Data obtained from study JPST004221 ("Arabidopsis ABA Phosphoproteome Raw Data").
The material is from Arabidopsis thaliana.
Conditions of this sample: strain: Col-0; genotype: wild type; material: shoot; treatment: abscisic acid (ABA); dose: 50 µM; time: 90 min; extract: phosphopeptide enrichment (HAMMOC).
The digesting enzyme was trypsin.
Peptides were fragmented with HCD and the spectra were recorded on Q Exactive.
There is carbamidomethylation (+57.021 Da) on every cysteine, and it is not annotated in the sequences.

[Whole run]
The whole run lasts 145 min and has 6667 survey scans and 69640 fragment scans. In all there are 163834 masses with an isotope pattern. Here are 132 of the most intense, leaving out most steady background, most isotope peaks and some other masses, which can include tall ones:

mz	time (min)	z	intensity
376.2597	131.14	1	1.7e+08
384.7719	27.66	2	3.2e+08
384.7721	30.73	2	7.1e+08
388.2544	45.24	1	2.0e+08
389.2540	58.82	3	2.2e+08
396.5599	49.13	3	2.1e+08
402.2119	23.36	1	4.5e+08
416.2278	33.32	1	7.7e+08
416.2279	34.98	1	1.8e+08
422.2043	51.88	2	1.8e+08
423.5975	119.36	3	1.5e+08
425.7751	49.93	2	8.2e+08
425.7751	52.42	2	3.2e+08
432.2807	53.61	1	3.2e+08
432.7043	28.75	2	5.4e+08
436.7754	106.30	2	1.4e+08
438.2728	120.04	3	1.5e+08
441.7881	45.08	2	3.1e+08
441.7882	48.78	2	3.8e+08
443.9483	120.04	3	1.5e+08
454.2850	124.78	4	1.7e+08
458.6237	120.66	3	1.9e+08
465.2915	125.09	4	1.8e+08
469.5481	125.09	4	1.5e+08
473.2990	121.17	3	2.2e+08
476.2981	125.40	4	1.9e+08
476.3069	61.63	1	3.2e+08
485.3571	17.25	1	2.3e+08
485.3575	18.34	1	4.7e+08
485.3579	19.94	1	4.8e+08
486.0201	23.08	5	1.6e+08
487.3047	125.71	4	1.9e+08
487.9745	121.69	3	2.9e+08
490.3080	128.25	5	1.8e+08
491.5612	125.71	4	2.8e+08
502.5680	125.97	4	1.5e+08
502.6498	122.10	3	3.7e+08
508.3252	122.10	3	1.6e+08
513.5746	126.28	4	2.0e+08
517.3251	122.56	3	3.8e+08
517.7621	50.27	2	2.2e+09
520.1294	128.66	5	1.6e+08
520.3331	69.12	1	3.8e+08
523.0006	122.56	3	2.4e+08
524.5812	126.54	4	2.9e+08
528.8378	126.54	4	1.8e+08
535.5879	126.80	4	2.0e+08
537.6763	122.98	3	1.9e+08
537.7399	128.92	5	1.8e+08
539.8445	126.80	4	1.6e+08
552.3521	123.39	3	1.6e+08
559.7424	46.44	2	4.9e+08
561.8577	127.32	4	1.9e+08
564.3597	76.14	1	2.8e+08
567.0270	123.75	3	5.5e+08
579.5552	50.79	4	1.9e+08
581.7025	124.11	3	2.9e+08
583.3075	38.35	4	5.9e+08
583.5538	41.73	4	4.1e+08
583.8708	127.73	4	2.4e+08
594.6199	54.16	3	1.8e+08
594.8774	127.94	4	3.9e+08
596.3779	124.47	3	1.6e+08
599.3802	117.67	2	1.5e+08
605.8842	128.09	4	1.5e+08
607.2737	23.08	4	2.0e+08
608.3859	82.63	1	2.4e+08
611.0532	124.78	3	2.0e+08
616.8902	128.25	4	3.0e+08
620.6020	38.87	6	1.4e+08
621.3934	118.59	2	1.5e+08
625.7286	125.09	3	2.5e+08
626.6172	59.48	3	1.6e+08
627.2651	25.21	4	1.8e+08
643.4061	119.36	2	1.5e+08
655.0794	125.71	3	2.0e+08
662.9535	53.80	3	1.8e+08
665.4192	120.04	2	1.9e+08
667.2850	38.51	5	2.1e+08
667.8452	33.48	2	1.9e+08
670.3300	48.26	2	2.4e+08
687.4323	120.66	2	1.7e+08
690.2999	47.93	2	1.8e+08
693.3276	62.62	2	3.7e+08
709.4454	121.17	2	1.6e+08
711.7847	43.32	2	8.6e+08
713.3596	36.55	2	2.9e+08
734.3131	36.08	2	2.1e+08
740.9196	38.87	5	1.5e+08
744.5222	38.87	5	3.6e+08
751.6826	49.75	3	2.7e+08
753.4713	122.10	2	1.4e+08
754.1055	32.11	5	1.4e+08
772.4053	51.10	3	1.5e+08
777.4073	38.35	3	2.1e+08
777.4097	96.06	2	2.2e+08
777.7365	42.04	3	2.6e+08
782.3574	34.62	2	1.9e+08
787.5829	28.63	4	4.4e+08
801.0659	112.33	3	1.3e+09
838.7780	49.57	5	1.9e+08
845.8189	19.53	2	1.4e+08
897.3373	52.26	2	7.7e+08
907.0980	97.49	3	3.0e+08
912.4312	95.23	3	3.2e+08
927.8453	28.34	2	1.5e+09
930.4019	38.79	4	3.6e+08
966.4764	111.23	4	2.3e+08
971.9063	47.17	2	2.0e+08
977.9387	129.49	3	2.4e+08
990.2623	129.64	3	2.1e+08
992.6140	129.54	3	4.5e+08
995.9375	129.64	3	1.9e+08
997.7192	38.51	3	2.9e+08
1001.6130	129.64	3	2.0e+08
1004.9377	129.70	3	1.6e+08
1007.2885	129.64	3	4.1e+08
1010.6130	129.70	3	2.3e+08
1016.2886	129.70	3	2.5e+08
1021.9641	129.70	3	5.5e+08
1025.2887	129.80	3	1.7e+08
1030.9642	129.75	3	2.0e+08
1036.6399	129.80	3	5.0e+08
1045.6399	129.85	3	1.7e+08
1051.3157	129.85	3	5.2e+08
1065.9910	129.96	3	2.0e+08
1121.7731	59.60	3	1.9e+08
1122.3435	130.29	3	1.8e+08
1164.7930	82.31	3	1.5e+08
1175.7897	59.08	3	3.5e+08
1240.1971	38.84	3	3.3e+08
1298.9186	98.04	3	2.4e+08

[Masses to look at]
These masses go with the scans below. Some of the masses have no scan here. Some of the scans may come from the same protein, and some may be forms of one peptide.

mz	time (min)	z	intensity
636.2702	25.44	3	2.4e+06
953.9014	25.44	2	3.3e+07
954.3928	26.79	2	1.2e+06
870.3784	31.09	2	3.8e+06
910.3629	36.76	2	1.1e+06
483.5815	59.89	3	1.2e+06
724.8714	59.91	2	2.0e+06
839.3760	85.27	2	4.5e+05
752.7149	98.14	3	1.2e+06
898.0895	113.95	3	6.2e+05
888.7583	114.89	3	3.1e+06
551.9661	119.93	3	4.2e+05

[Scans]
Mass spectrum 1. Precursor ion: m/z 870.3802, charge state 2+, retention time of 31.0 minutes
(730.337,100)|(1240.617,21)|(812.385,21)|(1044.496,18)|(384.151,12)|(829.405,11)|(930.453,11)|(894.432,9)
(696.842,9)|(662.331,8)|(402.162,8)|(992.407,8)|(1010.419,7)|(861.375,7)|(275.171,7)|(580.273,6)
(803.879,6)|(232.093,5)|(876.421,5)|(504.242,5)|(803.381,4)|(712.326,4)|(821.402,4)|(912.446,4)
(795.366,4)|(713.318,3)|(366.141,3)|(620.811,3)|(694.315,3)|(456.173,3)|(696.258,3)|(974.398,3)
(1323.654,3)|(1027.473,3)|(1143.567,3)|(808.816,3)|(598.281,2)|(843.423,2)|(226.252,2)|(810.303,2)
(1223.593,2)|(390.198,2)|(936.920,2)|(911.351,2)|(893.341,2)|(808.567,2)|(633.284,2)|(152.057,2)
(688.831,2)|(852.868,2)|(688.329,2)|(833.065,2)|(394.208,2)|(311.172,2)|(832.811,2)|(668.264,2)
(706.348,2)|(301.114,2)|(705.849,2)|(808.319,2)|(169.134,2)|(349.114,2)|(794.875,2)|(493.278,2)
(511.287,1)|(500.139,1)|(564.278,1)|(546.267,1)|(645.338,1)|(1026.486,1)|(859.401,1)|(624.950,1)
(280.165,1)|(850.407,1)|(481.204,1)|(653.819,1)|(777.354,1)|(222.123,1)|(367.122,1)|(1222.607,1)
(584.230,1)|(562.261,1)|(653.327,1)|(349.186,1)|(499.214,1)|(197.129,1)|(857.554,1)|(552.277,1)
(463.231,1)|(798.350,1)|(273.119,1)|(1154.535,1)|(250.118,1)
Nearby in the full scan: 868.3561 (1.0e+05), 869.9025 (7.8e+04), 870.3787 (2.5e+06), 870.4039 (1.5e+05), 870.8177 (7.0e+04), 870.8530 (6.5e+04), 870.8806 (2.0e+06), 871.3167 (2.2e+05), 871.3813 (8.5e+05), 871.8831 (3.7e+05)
Candidates, best first: {"SGSST[Phospho]PVNTVPENDGAK": "90%", "SGSS[Phospho]TPVNTVPENDGAK": "10%"}
Too few site-determining ions to place the modification firmly.
Labelled peaks under the best match:
- y3, 275.171
- y4, 390.198
- y5, 504.242
- y6, 633.284
- y7, 730.337
- y8, 829.405
- y9, 930.453
- y10, 1044.496
- y11, 1143.567
- y12, 1240.617
- y12++, 620.811
- y15++, 798.350
- b3, 232.093
- b5, 500.139
- b7, 696.258
- b8, 810.303
- b9, 911.351
- b10, 1010.419
- y8-NH3, 812.385
- y10-H2O, 1026.486
- y10-NH3, 1027.473
- y12-H2O, 1222.607
- y12-NH3, 1223.593
- y13-H3PO4, 1323.654
- y13-H3PO4++, 662.331
- y14-H3PO4++, 705.849
- b4-H2O, 301.114
- b5-H3PO4, 402.162
- b6-H3PO4, 499.214
- b7-H3PO4, 598.281
- b8-H3PO4, 712.326
- b9-H2O, 893.341
- b10-H3PO4, 912.446
- b10-H2O, 992.407
- a7, 668.264
- prec-H2O++, 861.375
- int. PV-CO, 169.134
- int. PV, 197.129
- int. PVN, 311.172
- int. PEND, 456.173
- int. PVNTV, 511.287
- int. PENDGA, 584.230
- y14-H3PO4++ isotope, 706.348

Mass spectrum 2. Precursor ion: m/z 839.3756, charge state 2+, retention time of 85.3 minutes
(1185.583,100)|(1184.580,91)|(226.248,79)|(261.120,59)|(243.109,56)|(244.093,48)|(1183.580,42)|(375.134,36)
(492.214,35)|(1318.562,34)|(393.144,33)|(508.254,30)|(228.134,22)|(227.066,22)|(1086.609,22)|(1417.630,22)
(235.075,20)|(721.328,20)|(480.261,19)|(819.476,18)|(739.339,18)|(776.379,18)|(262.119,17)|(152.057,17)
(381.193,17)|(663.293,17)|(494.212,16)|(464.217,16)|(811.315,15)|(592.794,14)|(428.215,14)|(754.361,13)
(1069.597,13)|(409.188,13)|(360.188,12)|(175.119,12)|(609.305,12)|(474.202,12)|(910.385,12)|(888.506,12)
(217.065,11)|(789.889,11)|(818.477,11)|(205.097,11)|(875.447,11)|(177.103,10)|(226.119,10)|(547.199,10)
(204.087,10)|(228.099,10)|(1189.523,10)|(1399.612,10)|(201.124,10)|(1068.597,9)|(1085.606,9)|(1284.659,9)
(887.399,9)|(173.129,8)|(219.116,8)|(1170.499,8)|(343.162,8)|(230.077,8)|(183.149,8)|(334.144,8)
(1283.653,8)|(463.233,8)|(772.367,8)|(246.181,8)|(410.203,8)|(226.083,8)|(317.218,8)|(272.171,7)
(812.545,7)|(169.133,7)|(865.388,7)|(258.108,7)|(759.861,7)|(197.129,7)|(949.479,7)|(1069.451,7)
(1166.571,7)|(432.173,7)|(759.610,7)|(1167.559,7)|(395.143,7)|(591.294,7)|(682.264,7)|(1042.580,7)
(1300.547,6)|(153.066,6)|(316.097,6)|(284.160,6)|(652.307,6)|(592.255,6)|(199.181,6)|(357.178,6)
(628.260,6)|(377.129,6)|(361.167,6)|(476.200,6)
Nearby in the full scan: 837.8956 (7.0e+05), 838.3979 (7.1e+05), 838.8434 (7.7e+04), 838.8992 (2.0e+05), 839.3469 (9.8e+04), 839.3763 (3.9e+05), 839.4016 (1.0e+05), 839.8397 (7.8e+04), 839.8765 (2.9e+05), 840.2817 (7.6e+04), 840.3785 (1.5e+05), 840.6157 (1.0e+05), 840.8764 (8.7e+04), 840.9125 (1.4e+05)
Candidates, best first: {"GFGFVTYDSSQEVQN": "99%"}
Labelled peaks:
- y2, 261.120
- y3, 360.188
- y9, 1069.451
- y10, 1170.499
- b2, 205.097
- b3, 262.119
- b4, 409.188
- b5, 508.254
- b6, 609.305
- b7, 772.367
- b8, 887.399
- b11, 1189.523
- b12, 1318.562
- b13, 1417.630
- y2-H2O, 243.109
- y2-NH3, 244.093
- y3-NH3, 343.162
- b6-H2O, 591.294
- b7-H2O, 754.361
- b12-H2O, 1300.547
- b13-H2O, 1399.612
- a2, 177.103
- a4, 381.193
- a5, 480.261
- int. QEV, 357.178
- int. SSQE, 432.173

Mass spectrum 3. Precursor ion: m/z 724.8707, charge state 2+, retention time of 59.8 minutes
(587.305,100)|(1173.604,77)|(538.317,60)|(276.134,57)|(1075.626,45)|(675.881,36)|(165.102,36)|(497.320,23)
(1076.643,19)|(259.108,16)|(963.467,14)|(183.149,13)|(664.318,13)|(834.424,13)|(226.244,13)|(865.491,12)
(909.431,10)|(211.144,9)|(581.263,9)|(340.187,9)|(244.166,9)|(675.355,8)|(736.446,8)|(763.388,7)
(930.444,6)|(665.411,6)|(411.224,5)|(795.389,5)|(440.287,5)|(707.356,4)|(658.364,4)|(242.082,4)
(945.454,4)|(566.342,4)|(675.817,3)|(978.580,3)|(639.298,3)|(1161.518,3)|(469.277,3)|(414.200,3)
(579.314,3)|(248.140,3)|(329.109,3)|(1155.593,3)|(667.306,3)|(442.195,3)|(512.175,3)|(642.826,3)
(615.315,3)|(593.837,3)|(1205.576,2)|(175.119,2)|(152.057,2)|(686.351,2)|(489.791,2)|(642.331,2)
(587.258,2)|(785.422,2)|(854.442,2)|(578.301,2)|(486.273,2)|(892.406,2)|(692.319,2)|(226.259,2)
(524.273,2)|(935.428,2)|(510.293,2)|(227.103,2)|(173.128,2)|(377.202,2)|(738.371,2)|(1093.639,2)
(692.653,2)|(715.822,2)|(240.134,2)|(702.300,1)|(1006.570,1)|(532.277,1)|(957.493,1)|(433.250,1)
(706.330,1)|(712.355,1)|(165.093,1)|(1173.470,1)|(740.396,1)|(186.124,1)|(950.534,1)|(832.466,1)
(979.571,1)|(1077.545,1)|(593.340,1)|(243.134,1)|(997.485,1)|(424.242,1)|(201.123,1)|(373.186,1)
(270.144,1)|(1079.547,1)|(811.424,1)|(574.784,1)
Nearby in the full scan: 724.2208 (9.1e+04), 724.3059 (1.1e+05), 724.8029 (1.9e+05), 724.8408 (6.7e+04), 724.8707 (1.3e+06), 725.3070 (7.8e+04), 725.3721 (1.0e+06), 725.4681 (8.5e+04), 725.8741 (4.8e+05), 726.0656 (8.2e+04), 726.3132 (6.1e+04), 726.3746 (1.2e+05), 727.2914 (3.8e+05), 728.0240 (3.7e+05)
Candidates, best first: {"FQPLEAVS[Phospho]PRPK": "99%"}
Labelled peaks:
- y2, 244.166
- y4, 497.320
- y5, 664.318
- y6, 763.388
- y7, 834.424
- y8, 963.467
- y10, 1173.604
- y10++, 587.305
- b2, 276.134
- b3, 373.186
- b4, 486.273
- b5, 615.315
- b6, 686.351
- b7, 785.422
- b10, 1205.576
- y5-H3PO4, 566.342
- y6-H3PO4, 665.411
- y7-H3PO4, 736.446
- y8-H3PO4, 865.491
- y8-H2O, 945.454
- y8-H3PO4++, 433.250
- y9-H3PO4, 978.580
- y9-H3PO4++, 489.791
- y10-H3PO4, 1075.626
- y10-H2O, 1155.593
- y10-H3PO4++, 538.317
- y10-H2O++, 578.301
- y11-H2O++, 642.331
- y11-NH3++, 642.826
- b2-NH3, 259.108
- b8-H3PO4, 854.442
- a2, 248.140
- prec-H3PO4++, 675.881
- int. PL-CO, 183.149
- int. PL, 211.144
- int. LE, 243.134
- int. PLE, 340.187
- int. PLEA, 411.224
- int. PLEAV, 510.293

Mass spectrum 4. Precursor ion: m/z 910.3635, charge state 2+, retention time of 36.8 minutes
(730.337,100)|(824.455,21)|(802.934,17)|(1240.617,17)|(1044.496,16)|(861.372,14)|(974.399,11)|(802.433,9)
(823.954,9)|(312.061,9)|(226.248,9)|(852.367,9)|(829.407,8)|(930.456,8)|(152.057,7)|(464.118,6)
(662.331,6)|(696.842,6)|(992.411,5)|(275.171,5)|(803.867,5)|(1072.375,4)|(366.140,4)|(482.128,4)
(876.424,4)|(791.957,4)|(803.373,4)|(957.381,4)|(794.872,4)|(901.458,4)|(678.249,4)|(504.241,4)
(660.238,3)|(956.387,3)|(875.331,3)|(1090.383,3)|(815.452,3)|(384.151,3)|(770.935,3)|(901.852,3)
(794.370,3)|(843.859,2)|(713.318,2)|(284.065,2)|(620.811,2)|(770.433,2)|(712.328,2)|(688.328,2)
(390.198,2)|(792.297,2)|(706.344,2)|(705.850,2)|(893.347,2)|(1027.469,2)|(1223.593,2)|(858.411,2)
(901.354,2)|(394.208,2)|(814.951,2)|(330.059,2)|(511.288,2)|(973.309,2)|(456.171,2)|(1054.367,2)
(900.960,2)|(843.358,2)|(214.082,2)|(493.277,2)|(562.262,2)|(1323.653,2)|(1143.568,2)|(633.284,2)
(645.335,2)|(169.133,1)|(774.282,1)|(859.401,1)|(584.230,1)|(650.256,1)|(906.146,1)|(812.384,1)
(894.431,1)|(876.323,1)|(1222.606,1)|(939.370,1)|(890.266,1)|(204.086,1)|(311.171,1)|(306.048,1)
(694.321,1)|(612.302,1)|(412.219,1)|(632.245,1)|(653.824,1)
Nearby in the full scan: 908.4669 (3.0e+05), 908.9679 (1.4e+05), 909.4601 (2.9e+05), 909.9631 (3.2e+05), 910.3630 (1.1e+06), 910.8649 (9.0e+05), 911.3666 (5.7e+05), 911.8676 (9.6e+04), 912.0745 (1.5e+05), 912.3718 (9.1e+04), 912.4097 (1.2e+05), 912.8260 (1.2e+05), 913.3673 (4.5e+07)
Compared with scan 1, this peptide measures about 79.97 Da heavier. Recurring here: that scan's y6, y7, y8, y9, y10, y11, y12 and y12++. Shifted by that mass: that scan's b3 to 312.061, b8 to 890.266, b10 to 1090.383.
Candidates, best first: {"SGS[Phospho]ST[Phospho]PVNTVPENDGAK": "65%", "S[Phospho]GSST[Phospho]PVNTVPENDGAK": "25%"}
Too few site-determining ions to place the modification firmly.
Labelled peaks under the best match:
- y3, 275.171
- y4, 390.198
- y5, 504.241
- y6, 633.284
- y7, 730.337
- y8, 829.407
- y9, 930.456
- y10, 1044.496
- y11, 1143.568
- y12, 1240.617
- y12++, 620.811
- b3, 312.061
- b8, 890.266
- b10, 1090.383
- y7-H2O, 712.328
- y7-NH3, 713.318
- y8-NH3, 812.384
- y10-NH3, 1027.469
- y12-H2O, 1222.606
- y12-NH3, 1223.593
- y12-NH3++, 612.302
- y13-H3PO4, 1323.653
- y13-H3PO4++, 662.331
- y14-H3PO4++, 705.850
- b3-H3PO4, 214.082
- b5-H3PO4, 482.128
- b7-H3PO4, 678.249
- b8-H3PO4, 792.297
- b9-H3PO4, 893.347
- b9-H2O, 973.309
- b10-H3PO4, 992.411
- b10-H2O, 1072.375
- a3, 284.065
- prec-H3PO4++, 861.372
- prec-H2O++, 901.354
- prec-NH3++, 901.852
- int. PVN, 311.171
- int. PVNT, 412.219
- int. PEND, 456.171
- int. PVNTV, 511.288
- int. PENDGA, 584.230

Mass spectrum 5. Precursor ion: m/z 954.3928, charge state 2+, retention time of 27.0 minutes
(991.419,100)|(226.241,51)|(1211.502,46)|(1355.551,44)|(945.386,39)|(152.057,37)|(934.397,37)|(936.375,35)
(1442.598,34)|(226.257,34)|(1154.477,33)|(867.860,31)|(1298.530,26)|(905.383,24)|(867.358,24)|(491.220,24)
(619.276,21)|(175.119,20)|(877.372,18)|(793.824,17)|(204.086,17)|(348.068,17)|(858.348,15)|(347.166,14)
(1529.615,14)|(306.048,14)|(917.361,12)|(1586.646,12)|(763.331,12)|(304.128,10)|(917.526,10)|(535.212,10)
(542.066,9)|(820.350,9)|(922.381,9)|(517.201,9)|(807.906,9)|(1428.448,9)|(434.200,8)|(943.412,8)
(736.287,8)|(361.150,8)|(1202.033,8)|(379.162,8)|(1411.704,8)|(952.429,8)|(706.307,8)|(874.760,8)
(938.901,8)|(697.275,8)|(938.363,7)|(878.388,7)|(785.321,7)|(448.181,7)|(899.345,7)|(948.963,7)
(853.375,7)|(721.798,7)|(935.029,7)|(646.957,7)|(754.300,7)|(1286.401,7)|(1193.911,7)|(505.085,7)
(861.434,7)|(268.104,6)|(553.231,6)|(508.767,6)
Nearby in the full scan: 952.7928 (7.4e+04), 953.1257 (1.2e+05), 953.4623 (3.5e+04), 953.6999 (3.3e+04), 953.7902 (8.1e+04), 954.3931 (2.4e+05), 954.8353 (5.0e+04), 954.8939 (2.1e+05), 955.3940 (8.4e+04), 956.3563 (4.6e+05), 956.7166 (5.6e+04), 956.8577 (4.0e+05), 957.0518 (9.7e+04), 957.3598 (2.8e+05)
Candidates, best first: {"SSFGSSGSGYGGGGGSGAGSGN[Deamidated]R": "95%"}
Labelled peaks:
- y1, 175.119
- y3, 347.166
- y4, 434.200
- y5, 491.220
- y7, 619.276
- y8, 706.307
- y9, 763.331
- y10, 820.350
- y11, 877.372
- y12, 934.397
- y13, 991.419
- y14, 1154.477
- y15, 1211.502
- y16, 1298.530
- y17, 1355.551
- y18, 1442.598
- y18++, 721.798
- y19, 1529.615
- y20, 1586.646
- y20++, 793.824
- y21++, 867.358
- b4, 379.162
- b6, 553.231
- b8, 697.275
- b9, 754.300
- b10, 917.361
- y20-NH3++, 785.321
- y21-H2O++, 858.348
- b3-H2O, 304.128
- b4-H2O, 361.150
- b5-H2O, 448.181
- b6-H2O, 535.212
- b9-H2O, 736.287
- b10-H2O, 899.345
- prec-H2O++, 945.386
- y21++ isotope, 867.860

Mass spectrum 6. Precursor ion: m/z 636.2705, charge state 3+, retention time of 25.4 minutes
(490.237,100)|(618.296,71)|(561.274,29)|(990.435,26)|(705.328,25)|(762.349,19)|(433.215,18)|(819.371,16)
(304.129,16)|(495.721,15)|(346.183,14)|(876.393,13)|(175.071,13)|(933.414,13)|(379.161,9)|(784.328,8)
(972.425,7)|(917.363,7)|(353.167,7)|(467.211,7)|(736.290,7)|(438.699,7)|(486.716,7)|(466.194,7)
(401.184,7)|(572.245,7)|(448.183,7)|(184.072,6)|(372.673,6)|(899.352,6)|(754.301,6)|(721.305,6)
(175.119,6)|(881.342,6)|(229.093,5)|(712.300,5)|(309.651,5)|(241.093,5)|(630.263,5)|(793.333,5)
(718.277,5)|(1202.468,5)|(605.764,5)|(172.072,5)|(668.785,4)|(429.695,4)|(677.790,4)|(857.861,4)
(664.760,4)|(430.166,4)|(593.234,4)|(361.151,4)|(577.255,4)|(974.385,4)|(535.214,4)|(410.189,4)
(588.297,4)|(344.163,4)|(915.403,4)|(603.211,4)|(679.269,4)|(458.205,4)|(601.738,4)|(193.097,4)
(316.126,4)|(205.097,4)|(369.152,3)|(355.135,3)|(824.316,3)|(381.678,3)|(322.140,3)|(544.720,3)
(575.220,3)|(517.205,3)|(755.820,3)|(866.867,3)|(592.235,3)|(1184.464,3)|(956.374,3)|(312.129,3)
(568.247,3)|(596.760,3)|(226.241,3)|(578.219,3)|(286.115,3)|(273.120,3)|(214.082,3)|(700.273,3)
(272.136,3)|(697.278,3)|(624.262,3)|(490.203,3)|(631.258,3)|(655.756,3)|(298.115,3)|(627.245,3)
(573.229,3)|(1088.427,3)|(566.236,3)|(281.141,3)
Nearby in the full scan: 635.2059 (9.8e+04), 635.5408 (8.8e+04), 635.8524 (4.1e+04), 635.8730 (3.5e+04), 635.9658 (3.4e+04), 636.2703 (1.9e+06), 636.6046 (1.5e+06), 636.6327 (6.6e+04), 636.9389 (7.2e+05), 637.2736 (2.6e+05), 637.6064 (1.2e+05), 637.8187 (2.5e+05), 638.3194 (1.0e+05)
Compared with scan 5, this peptide measures about 0.98 Da lighter. Recurring here: that scan's b4, b8, b9, b10 and y1. Shifted by that mass: that scan's y3 to 346.183, y4 to 433.215, y5 to 490.237, y7 to 618.296, y8 to 705.328.
Candidates, best first: {"SSFGSSGSGYGGGGGSGAGSGNR": "99%"}
Labelled peaks:
- y1, 175.119
- y3, 346.183
- y4, 433.215
- y5, 490.237
- y6, 561.274
- y6++, 281.141
- y7, 618.296
- y7++, 309.651
- y8, 705.328
- y8++, 353.167
- y9, 762.349
- y9++, 381.678
- y10, 819.371
- y10++, 410.189
- y11, 876.393
- y11++, 438.699
- y12, 933.414
- y12++, 467.211
- y13, 990.435
- y13++, 495.721
- y14++, 577.255
- y15++, 605.764
- y17++, 677.790
- y18++, 721.305
- y20++, 793.333
- y21++, 866.867
- b2, 175.071
- b3, 322.140
- b4, 379.161
- b5, 466.194
- b8, 697.278
- b9, 754.301
- b10, 917.363
- b11, 974.385
- b13, 1088.427
- b15, 1202.468
- y2-NH3, 272.136
- y8-H2O++, 344.163
- y9-H2O++, 372.673
- y10-H2O++, 401.184
- y11-H2O++, 429.695
- y12-H2O, 915.403
- y12-H2O++, 458.205
- y13-H2O, 972.425
- y13-H2O++, 486.716
- y14-H2O++, 568.247
- y15-H2O++, 596.760
- y17-H2O++, 668.785
- y18-H2O++, 712.300
- y19-H2O++, 755.820
- y20-H2O++, 784.328
- y21-H2O++, 857.861
- b3-H2O, 304.129
- b4-H2O, 361.151
- b5-H2O, 448.183
- b6-H2O, 535.214
- b7-H2O, 592.235
- b8-H2O, 679.269
- b9-H2O, 736.290
- b10-H2O, 899.352
- b11-H2O, 956.374
- b15-H2O, 1184.464
- prec-H2O+++, 630.263
- int. GN, 172.072
- int. FG, 205.097
- int. GGGG, 229.093
- int. GSGA, 273.120
- int. GSGN, 316.126

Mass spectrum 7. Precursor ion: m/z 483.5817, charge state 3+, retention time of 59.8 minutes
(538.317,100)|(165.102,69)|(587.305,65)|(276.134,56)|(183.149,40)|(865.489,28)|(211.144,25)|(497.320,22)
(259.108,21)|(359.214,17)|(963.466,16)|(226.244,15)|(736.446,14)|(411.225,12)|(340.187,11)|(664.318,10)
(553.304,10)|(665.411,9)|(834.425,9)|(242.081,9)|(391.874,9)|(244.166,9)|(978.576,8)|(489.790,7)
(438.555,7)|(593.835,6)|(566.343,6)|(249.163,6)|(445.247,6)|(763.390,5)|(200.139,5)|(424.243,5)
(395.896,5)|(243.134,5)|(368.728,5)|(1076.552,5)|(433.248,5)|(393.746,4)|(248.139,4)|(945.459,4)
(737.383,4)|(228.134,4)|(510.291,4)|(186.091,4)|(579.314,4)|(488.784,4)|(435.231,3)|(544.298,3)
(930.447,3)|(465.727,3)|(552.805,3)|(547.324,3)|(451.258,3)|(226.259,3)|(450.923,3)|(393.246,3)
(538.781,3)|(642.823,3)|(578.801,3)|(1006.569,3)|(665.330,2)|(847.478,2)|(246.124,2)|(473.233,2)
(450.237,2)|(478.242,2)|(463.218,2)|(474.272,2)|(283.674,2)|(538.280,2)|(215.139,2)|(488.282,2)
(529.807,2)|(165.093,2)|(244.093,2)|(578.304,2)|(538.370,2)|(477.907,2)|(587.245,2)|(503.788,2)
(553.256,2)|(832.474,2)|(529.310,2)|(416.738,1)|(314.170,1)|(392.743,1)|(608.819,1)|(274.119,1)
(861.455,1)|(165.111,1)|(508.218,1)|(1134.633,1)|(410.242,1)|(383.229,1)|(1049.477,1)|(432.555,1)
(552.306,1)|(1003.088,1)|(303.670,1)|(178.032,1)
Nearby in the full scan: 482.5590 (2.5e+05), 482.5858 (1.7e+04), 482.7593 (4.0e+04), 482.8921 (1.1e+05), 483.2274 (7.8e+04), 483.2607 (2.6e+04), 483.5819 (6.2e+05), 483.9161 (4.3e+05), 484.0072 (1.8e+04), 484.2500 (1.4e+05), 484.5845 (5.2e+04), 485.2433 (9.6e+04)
The same neutral mass as scan 3, in a different charge state and at about the same time. Recurring here: that scan's b2, y2, y4, y5, y6, y7, y8 and y10++.
Candidates, best first: {"FQPLEAVS[Phospho]PRPK": "99%"}
Labelled peaks:
- y2, 244.166
- y4, 497.320
- y4++, 249.163
- y5, 664.318
- y6, 763.390
- y7, 834.425
- y8, 963.466
- y9, 1076.552
- y9++, 538.781
- y10++, 587.305
- y10+++, 391.874
- b2, 276.134
- b9, 1049.477
- y5-H3PO4, 566.343
- y5-H3PO4++, 283.674
- y6-H3PO4, 665.411
- y7-H3PO4, 736.446
- y7-H3PO4++, 368.728
- y8-H3PO4, 865.489
- y8-H2O, 945.459
- y8-H3PO4++, 433.248
- y8-H2O++, 473.233
- y9-H3PO4, 978.576
- y9-H3PO4++, 489.790
- y10-H3PO4++, 538.317
- y10-H2O++, 578.304
- y11-NH3++, 642.823
- b2-NH3, 259.108
- a2, 248.139
- prec-H3PO4+++, 450.923
- prec-NH3+++, 477.907
- int. PL-CO, 183.149
- int. PL, 211.144
- int. LE-CO, 215.139
- int. LE, 243.134
- int. LEA, 314.170
- int. PLE, 340.187
- int. PLEA, 411.225
- int. PLEAV, 510.291
- prec-H3PO4+++ isotope, 451.258
- prec-NH3+++ isotope, 478.242

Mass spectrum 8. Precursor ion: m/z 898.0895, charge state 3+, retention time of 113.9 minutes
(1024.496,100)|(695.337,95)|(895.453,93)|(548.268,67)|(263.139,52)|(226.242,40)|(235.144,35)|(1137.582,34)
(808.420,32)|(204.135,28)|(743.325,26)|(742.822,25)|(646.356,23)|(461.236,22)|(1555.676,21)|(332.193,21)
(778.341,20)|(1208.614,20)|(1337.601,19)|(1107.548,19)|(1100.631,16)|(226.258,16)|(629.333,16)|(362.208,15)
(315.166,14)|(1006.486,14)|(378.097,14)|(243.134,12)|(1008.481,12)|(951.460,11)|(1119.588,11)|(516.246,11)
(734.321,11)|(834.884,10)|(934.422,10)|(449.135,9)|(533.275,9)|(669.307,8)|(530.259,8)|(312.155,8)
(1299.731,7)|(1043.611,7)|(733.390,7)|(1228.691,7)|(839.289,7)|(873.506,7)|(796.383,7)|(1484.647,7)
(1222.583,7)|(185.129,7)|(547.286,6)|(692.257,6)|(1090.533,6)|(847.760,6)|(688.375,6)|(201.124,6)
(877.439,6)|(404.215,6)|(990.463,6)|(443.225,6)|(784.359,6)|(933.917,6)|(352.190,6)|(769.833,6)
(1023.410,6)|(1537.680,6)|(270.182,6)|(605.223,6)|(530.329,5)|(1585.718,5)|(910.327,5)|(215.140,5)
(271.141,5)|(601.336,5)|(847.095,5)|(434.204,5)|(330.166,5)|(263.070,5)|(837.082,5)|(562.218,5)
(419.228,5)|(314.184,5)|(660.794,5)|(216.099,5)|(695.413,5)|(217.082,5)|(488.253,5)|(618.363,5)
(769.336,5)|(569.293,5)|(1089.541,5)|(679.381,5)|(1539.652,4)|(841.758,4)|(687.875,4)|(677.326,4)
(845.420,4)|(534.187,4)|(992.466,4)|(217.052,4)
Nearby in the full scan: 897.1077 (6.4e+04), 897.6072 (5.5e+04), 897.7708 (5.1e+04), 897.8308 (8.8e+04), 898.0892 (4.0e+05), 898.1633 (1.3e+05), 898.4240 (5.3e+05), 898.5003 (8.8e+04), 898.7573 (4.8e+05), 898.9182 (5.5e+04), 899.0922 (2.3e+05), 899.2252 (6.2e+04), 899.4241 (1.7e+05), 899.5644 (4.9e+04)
Candidates, best first: {"VYVGNLSW[Dioxidation]GVDDM[Oxidation]ALESLFSEQGK": "90%"}
Labelled peaks:
- y2, 204.135
- y3, 332.193
- y4, 461.236
- y5, 548.268
- y6, 695.337
- y7, 808.420
- y8, 895.453
- y9, 1024.496
- y10, 1137.582
- y10++, 569.293
- y11, 1208.614
- y14, 1585.718
- b2, 263.139
- b3, 362.208
- b4, 419.228
- b5, 533.275
- b6, 646.356
- b7, 733.390
- b8, 951.460
- b9, 1008.481
- b10, 1107.548
- b11, 1222.583
- b12, 1337.601
- b13, 1484.647
- b14, 1555.676
- y3-H2O, 314.184
- y3-NH3, 315.166
- y4-H2O, 443.225
- y5-H2O, 530.259
- y6-H2O, 677.326
- y8-H2O, 877.439
- y9-H2O, 1006.486
- y14-H2O++, 784.359
- b5-NH3, 516.246
- b6-NH3, 629.333
- b9-H2O, 990.463
- b10-H2O, 1089.541
- a2, 235.144
- a6, 618.363
- int. AL, 185.129
- int. LS, 201.124
- int. LE-CO, 215.140
- int. ES, 217.082
- int. LE, 243.134
- int. DM[Oxidation], 263.070
- int. VGN, 271.141
- int. LES-H2O, 312.155
- int. LES, 330.166
- int. DDM[Oxidation], 378.097
- int. YVGN, 434.204
- int. DDM[Oxidation]A, 449.135

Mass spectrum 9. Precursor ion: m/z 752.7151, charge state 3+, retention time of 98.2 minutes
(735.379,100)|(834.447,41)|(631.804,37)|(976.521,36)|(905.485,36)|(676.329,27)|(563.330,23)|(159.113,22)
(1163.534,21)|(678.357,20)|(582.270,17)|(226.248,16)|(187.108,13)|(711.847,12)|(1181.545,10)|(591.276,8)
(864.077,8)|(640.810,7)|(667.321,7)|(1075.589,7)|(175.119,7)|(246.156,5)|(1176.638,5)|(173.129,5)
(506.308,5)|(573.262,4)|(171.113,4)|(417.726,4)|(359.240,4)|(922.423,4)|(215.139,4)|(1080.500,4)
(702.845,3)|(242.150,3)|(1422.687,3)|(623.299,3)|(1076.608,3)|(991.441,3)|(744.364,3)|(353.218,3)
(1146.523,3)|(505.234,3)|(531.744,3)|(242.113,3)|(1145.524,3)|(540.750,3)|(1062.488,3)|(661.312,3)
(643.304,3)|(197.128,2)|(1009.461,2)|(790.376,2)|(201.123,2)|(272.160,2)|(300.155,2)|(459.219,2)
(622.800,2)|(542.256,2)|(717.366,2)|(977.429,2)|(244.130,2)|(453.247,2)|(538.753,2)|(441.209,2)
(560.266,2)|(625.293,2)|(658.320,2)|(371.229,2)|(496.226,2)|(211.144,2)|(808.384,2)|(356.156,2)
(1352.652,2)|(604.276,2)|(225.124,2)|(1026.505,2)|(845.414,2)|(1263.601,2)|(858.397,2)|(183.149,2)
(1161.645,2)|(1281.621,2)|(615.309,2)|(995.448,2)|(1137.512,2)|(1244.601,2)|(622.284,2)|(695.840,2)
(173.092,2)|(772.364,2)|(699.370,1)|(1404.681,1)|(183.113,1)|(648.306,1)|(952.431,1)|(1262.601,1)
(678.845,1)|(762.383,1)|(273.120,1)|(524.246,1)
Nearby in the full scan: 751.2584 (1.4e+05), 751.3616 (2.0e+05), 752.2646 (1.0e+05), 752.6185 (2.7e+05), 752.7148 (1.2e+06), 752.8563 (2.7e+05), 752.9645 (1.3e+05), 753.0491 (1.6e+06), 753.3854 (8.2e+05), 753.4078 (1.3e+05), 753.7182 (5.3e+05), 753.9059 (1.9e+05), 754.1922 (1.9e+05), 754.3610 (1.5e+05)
Candidates, best first: {"SVGGGTTTFNSATVAAVGDGFIAR": "99%"}
Labelled peaks:
- y1, 175.119
- y2, 246.156
- y3, 359.240
- y4, 506.308
- y5, 563.330
- y6, 678.357
- y7, 735.379
- y8, 834.447
- y8++, 417.726
- y9, 905.485
- y9++, 453.247
- y10, 976.521
- y11, 1075.589
- y12, 1176.638
- b2, 187.108
- b3, 244.130
- b6, 459.219
- b7, 560.266
- b8, 661.312
- b9, 808.384
- b10, 922.423
- b11, 1009.461
- b12, 1080.500
- b13, 1181.545
- b16, 1422.687
- y7-H2O, 717.366
- y22-H2O++, 1026.505
- b6-H2O, 441.209
- b7-H2O, 542.256
- b8-H2O, 643.304
- b9-H2O, 790.376
- b11-H2O, 991.441
- b12-H2O, 1062.488
- b13-H2O, 1163.534
- b14-H2O, 1262.601
- b16-H2O, 1404.681
- a2, 159.113
- int. VA, 171.113
- int. AT, 173.092
- int. TV-CO, 173.129
- int. TV-H2O, 183.113
- int. TV, 201.123
- int. VAA, 242.150
- int. ATV, 272.160
- int. NSA, 273.120
- b14-H2O isotope, 1263.601

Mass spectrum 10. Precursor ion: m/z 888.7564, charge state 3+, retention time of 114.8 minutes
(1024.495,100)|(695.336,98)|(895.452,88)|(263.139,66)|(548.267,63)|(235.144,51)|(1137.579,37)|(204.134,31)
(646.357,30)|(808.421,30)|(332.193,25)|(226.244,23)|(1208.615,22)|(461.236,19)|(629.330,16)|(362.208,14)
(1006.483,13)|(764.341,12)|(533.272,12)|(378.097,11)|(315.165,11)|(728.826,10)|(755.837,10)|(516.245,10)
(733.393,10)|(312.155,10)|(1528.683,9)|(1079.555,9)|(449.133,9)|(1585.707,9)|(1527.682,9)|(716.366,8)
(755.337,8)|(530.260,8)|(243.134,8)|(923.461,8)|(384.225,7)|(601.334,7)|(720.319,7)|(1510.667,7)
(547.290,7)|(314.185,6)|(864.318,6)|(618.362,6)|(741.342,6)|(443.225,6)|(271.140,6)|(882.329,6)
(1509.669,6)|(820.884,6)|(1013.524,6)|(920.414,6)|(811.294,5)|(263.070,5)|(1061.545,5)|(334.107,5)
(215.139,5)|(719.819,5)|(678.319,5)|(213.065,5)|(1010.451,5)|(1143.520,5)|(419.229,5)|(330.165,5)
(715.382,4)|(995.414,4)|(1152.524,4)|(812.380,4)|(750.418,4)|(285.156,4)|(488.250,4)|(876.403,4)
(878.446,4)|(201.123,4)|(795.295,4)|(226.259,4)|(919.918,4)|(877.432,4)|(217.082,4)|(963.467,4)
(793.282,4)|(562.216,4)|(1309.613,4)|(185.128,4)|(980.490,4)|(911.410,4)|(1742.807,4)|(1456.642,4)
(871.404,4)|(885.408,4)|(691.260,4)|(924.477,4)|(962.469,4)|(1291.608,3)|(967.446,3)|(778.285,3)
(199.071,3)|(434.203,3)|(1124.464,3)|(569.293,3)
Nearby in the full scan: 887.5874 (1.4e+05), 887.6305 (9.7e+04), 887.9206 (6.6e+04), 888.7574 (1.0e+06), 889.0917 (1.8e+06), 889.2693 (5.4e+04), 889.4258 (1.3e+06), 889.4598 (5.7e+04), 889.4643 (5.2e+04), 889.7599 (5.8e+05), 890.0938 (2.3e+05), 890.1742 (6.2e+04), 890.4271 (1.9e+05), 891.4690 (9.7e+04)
Against scan 8, this peptide measures about 28.00 Da lighter. Shared peaks include that scan's y6, y7, y8, y9, y10, y10++, y11 and y14. Shifted by that mass: scan 8's b8 to 923.461, b9 to 980.490, b10 to 1079.555, b12 to 1309.613, b13 to 1456.642.
Candidates, best first: {"VYVGNLSW[Trp->Kynurenin]GVDDM[Oxidation]ALESLFSEQGK": "90%"}
Labelled peaks:
- y2, 204.134
- y3, 332.193
- y4, 461.236
- y5, 548.267
- y6, 695.336
- y7, 808.421
- y8, 895.452
- y9, 1024.495
- y10, 1137.579
- y10++, 569.293
- y11, 1208.615
- y14, 1585.707
- y16++, 871.404
- b2, 263.139
- b3, 362.208
- b4, 419.229
- b5, 533.272
- b6, 646.357
- b7, 733.393
- b8, 923.461
- b9, 980.490
- b10, 1079.555
- b12, 1309.613
- b13, 1456.642
- b14, 1527.682
- y3-H2O, 314.185
- y3-NH3, 315.165
- y4-H2O, 443.225
- y5-H2O, 530.260
- y9-H2O, 1006.483
- y21-NH3++, 1143.520
- b5-NH3, 516.245
- b6-NH3, 629.330
- b7-H2O, 715.382
- b7-NH3, 716.366
- b9-H2O, 962.469
- b10-H2O, 1061.545
- b14-H2O, 1509.669
- a2, 235.144
- a6, 618.362
- int. AL, 185.128
- int. ES-H2O, 199.071
- int. LS, 201.123
- int. LE-CO, 215.139
- int. ES, 217.082
- int. LE, 243.134
- int. DM[Oxidation], 263.070
- int. VGN, 271.140
- int. GNL, 285.156
- int. LES-H2O, 312.155
- int. LES, 330.165
- int. DM[Oxidation]A, 334.107
- int. DDM[Oxidation], 378.097
- int. VGNL, 384.225
- int. YVGN, 434.203
- int. DDM[Oxidation]A, 449.133
- b9-H2O isotope, 963.467
- b14-H2O isotope, 1510.667
- b14 isotope, 1528.683

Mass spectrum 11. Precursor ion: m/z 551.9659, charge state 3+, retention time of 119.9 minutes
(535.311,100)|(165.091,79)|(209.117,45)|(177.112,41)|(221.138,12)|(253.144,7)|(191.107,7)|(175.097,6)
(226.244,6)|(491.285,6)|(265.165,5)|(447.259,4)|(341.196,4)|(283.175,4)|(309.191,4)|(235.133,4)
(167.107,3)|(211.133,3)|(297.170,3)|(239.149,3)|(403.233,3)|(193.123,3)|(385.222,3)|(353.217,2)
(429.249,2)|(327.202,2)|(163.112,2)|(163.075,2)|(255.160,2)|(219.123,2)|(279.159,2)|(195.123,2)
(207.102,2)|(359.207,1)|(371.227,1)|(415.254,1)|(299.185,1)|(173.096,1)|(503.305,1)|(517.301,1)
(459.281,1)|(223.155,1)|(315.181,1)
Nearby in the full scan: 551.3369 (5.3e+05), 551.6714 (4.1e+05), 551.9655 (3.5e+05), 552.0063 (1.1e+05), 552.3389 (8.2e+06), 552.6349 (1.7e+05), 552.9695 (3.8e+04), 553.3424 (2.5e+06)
Candidates, best first: none found

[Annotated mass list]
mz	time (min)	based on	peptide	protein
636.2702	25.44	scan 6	SSFGSSGSGYGGGGGSGAGSGNR	CP29B
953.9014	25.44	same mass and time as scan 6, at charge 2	SSFGSSGSGYGGGGGSGAGSGNR	CP29B
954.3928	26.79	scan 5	SSFGSSGSGYGGGGGSGAGSGN[Deamidated]R	CP29B
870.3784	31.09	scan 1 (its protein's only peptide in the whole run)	SGSST[Phospho]PVNTVPENDGAK (site uncertain)	CLB (rests on one peptide)
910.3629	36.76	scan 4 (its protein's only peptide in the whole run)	SGS[Phospho]ST[Phospho]PVNTVPENDGAK (site uncertain)	CLB (rests on one peptide)
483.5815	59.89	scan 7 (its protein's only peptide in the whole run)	FQPLEAVS[Phospho]PRPK	MAIL3 (rests on one peptide)
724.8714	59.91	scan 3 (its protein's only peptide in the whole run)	FQPLEAVS[Phospho]PRPK	MAIL3 (rests on one peptide)
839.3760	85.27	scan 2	GFGFVTYDSSQEVQN	CP29B
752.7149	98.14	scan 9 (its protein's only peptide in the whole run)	SVGGGTTTFNSATVAAVGDGFIAR	PME17 (rests on one peptide)
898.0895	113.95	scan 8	VYVGNLSW[Dioxidation]GVDDM[Oxidation]ALESLFSEQGK	CP29B
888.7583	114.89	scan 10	VYVGNLSW[Trp->Kynurenin]GVDDM[Oxidation]ALESLFSEQGK	CP29B
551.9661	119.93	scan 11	unknown	-

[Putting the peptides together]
- Scans 2, 5, 6, 8 and 10: 3 peptides of RNA-binding protein CP29B, chloroplastic (CP29B, Q9ZUU4). These scans cover residues 183-229 and 246-260 of its 289 residues.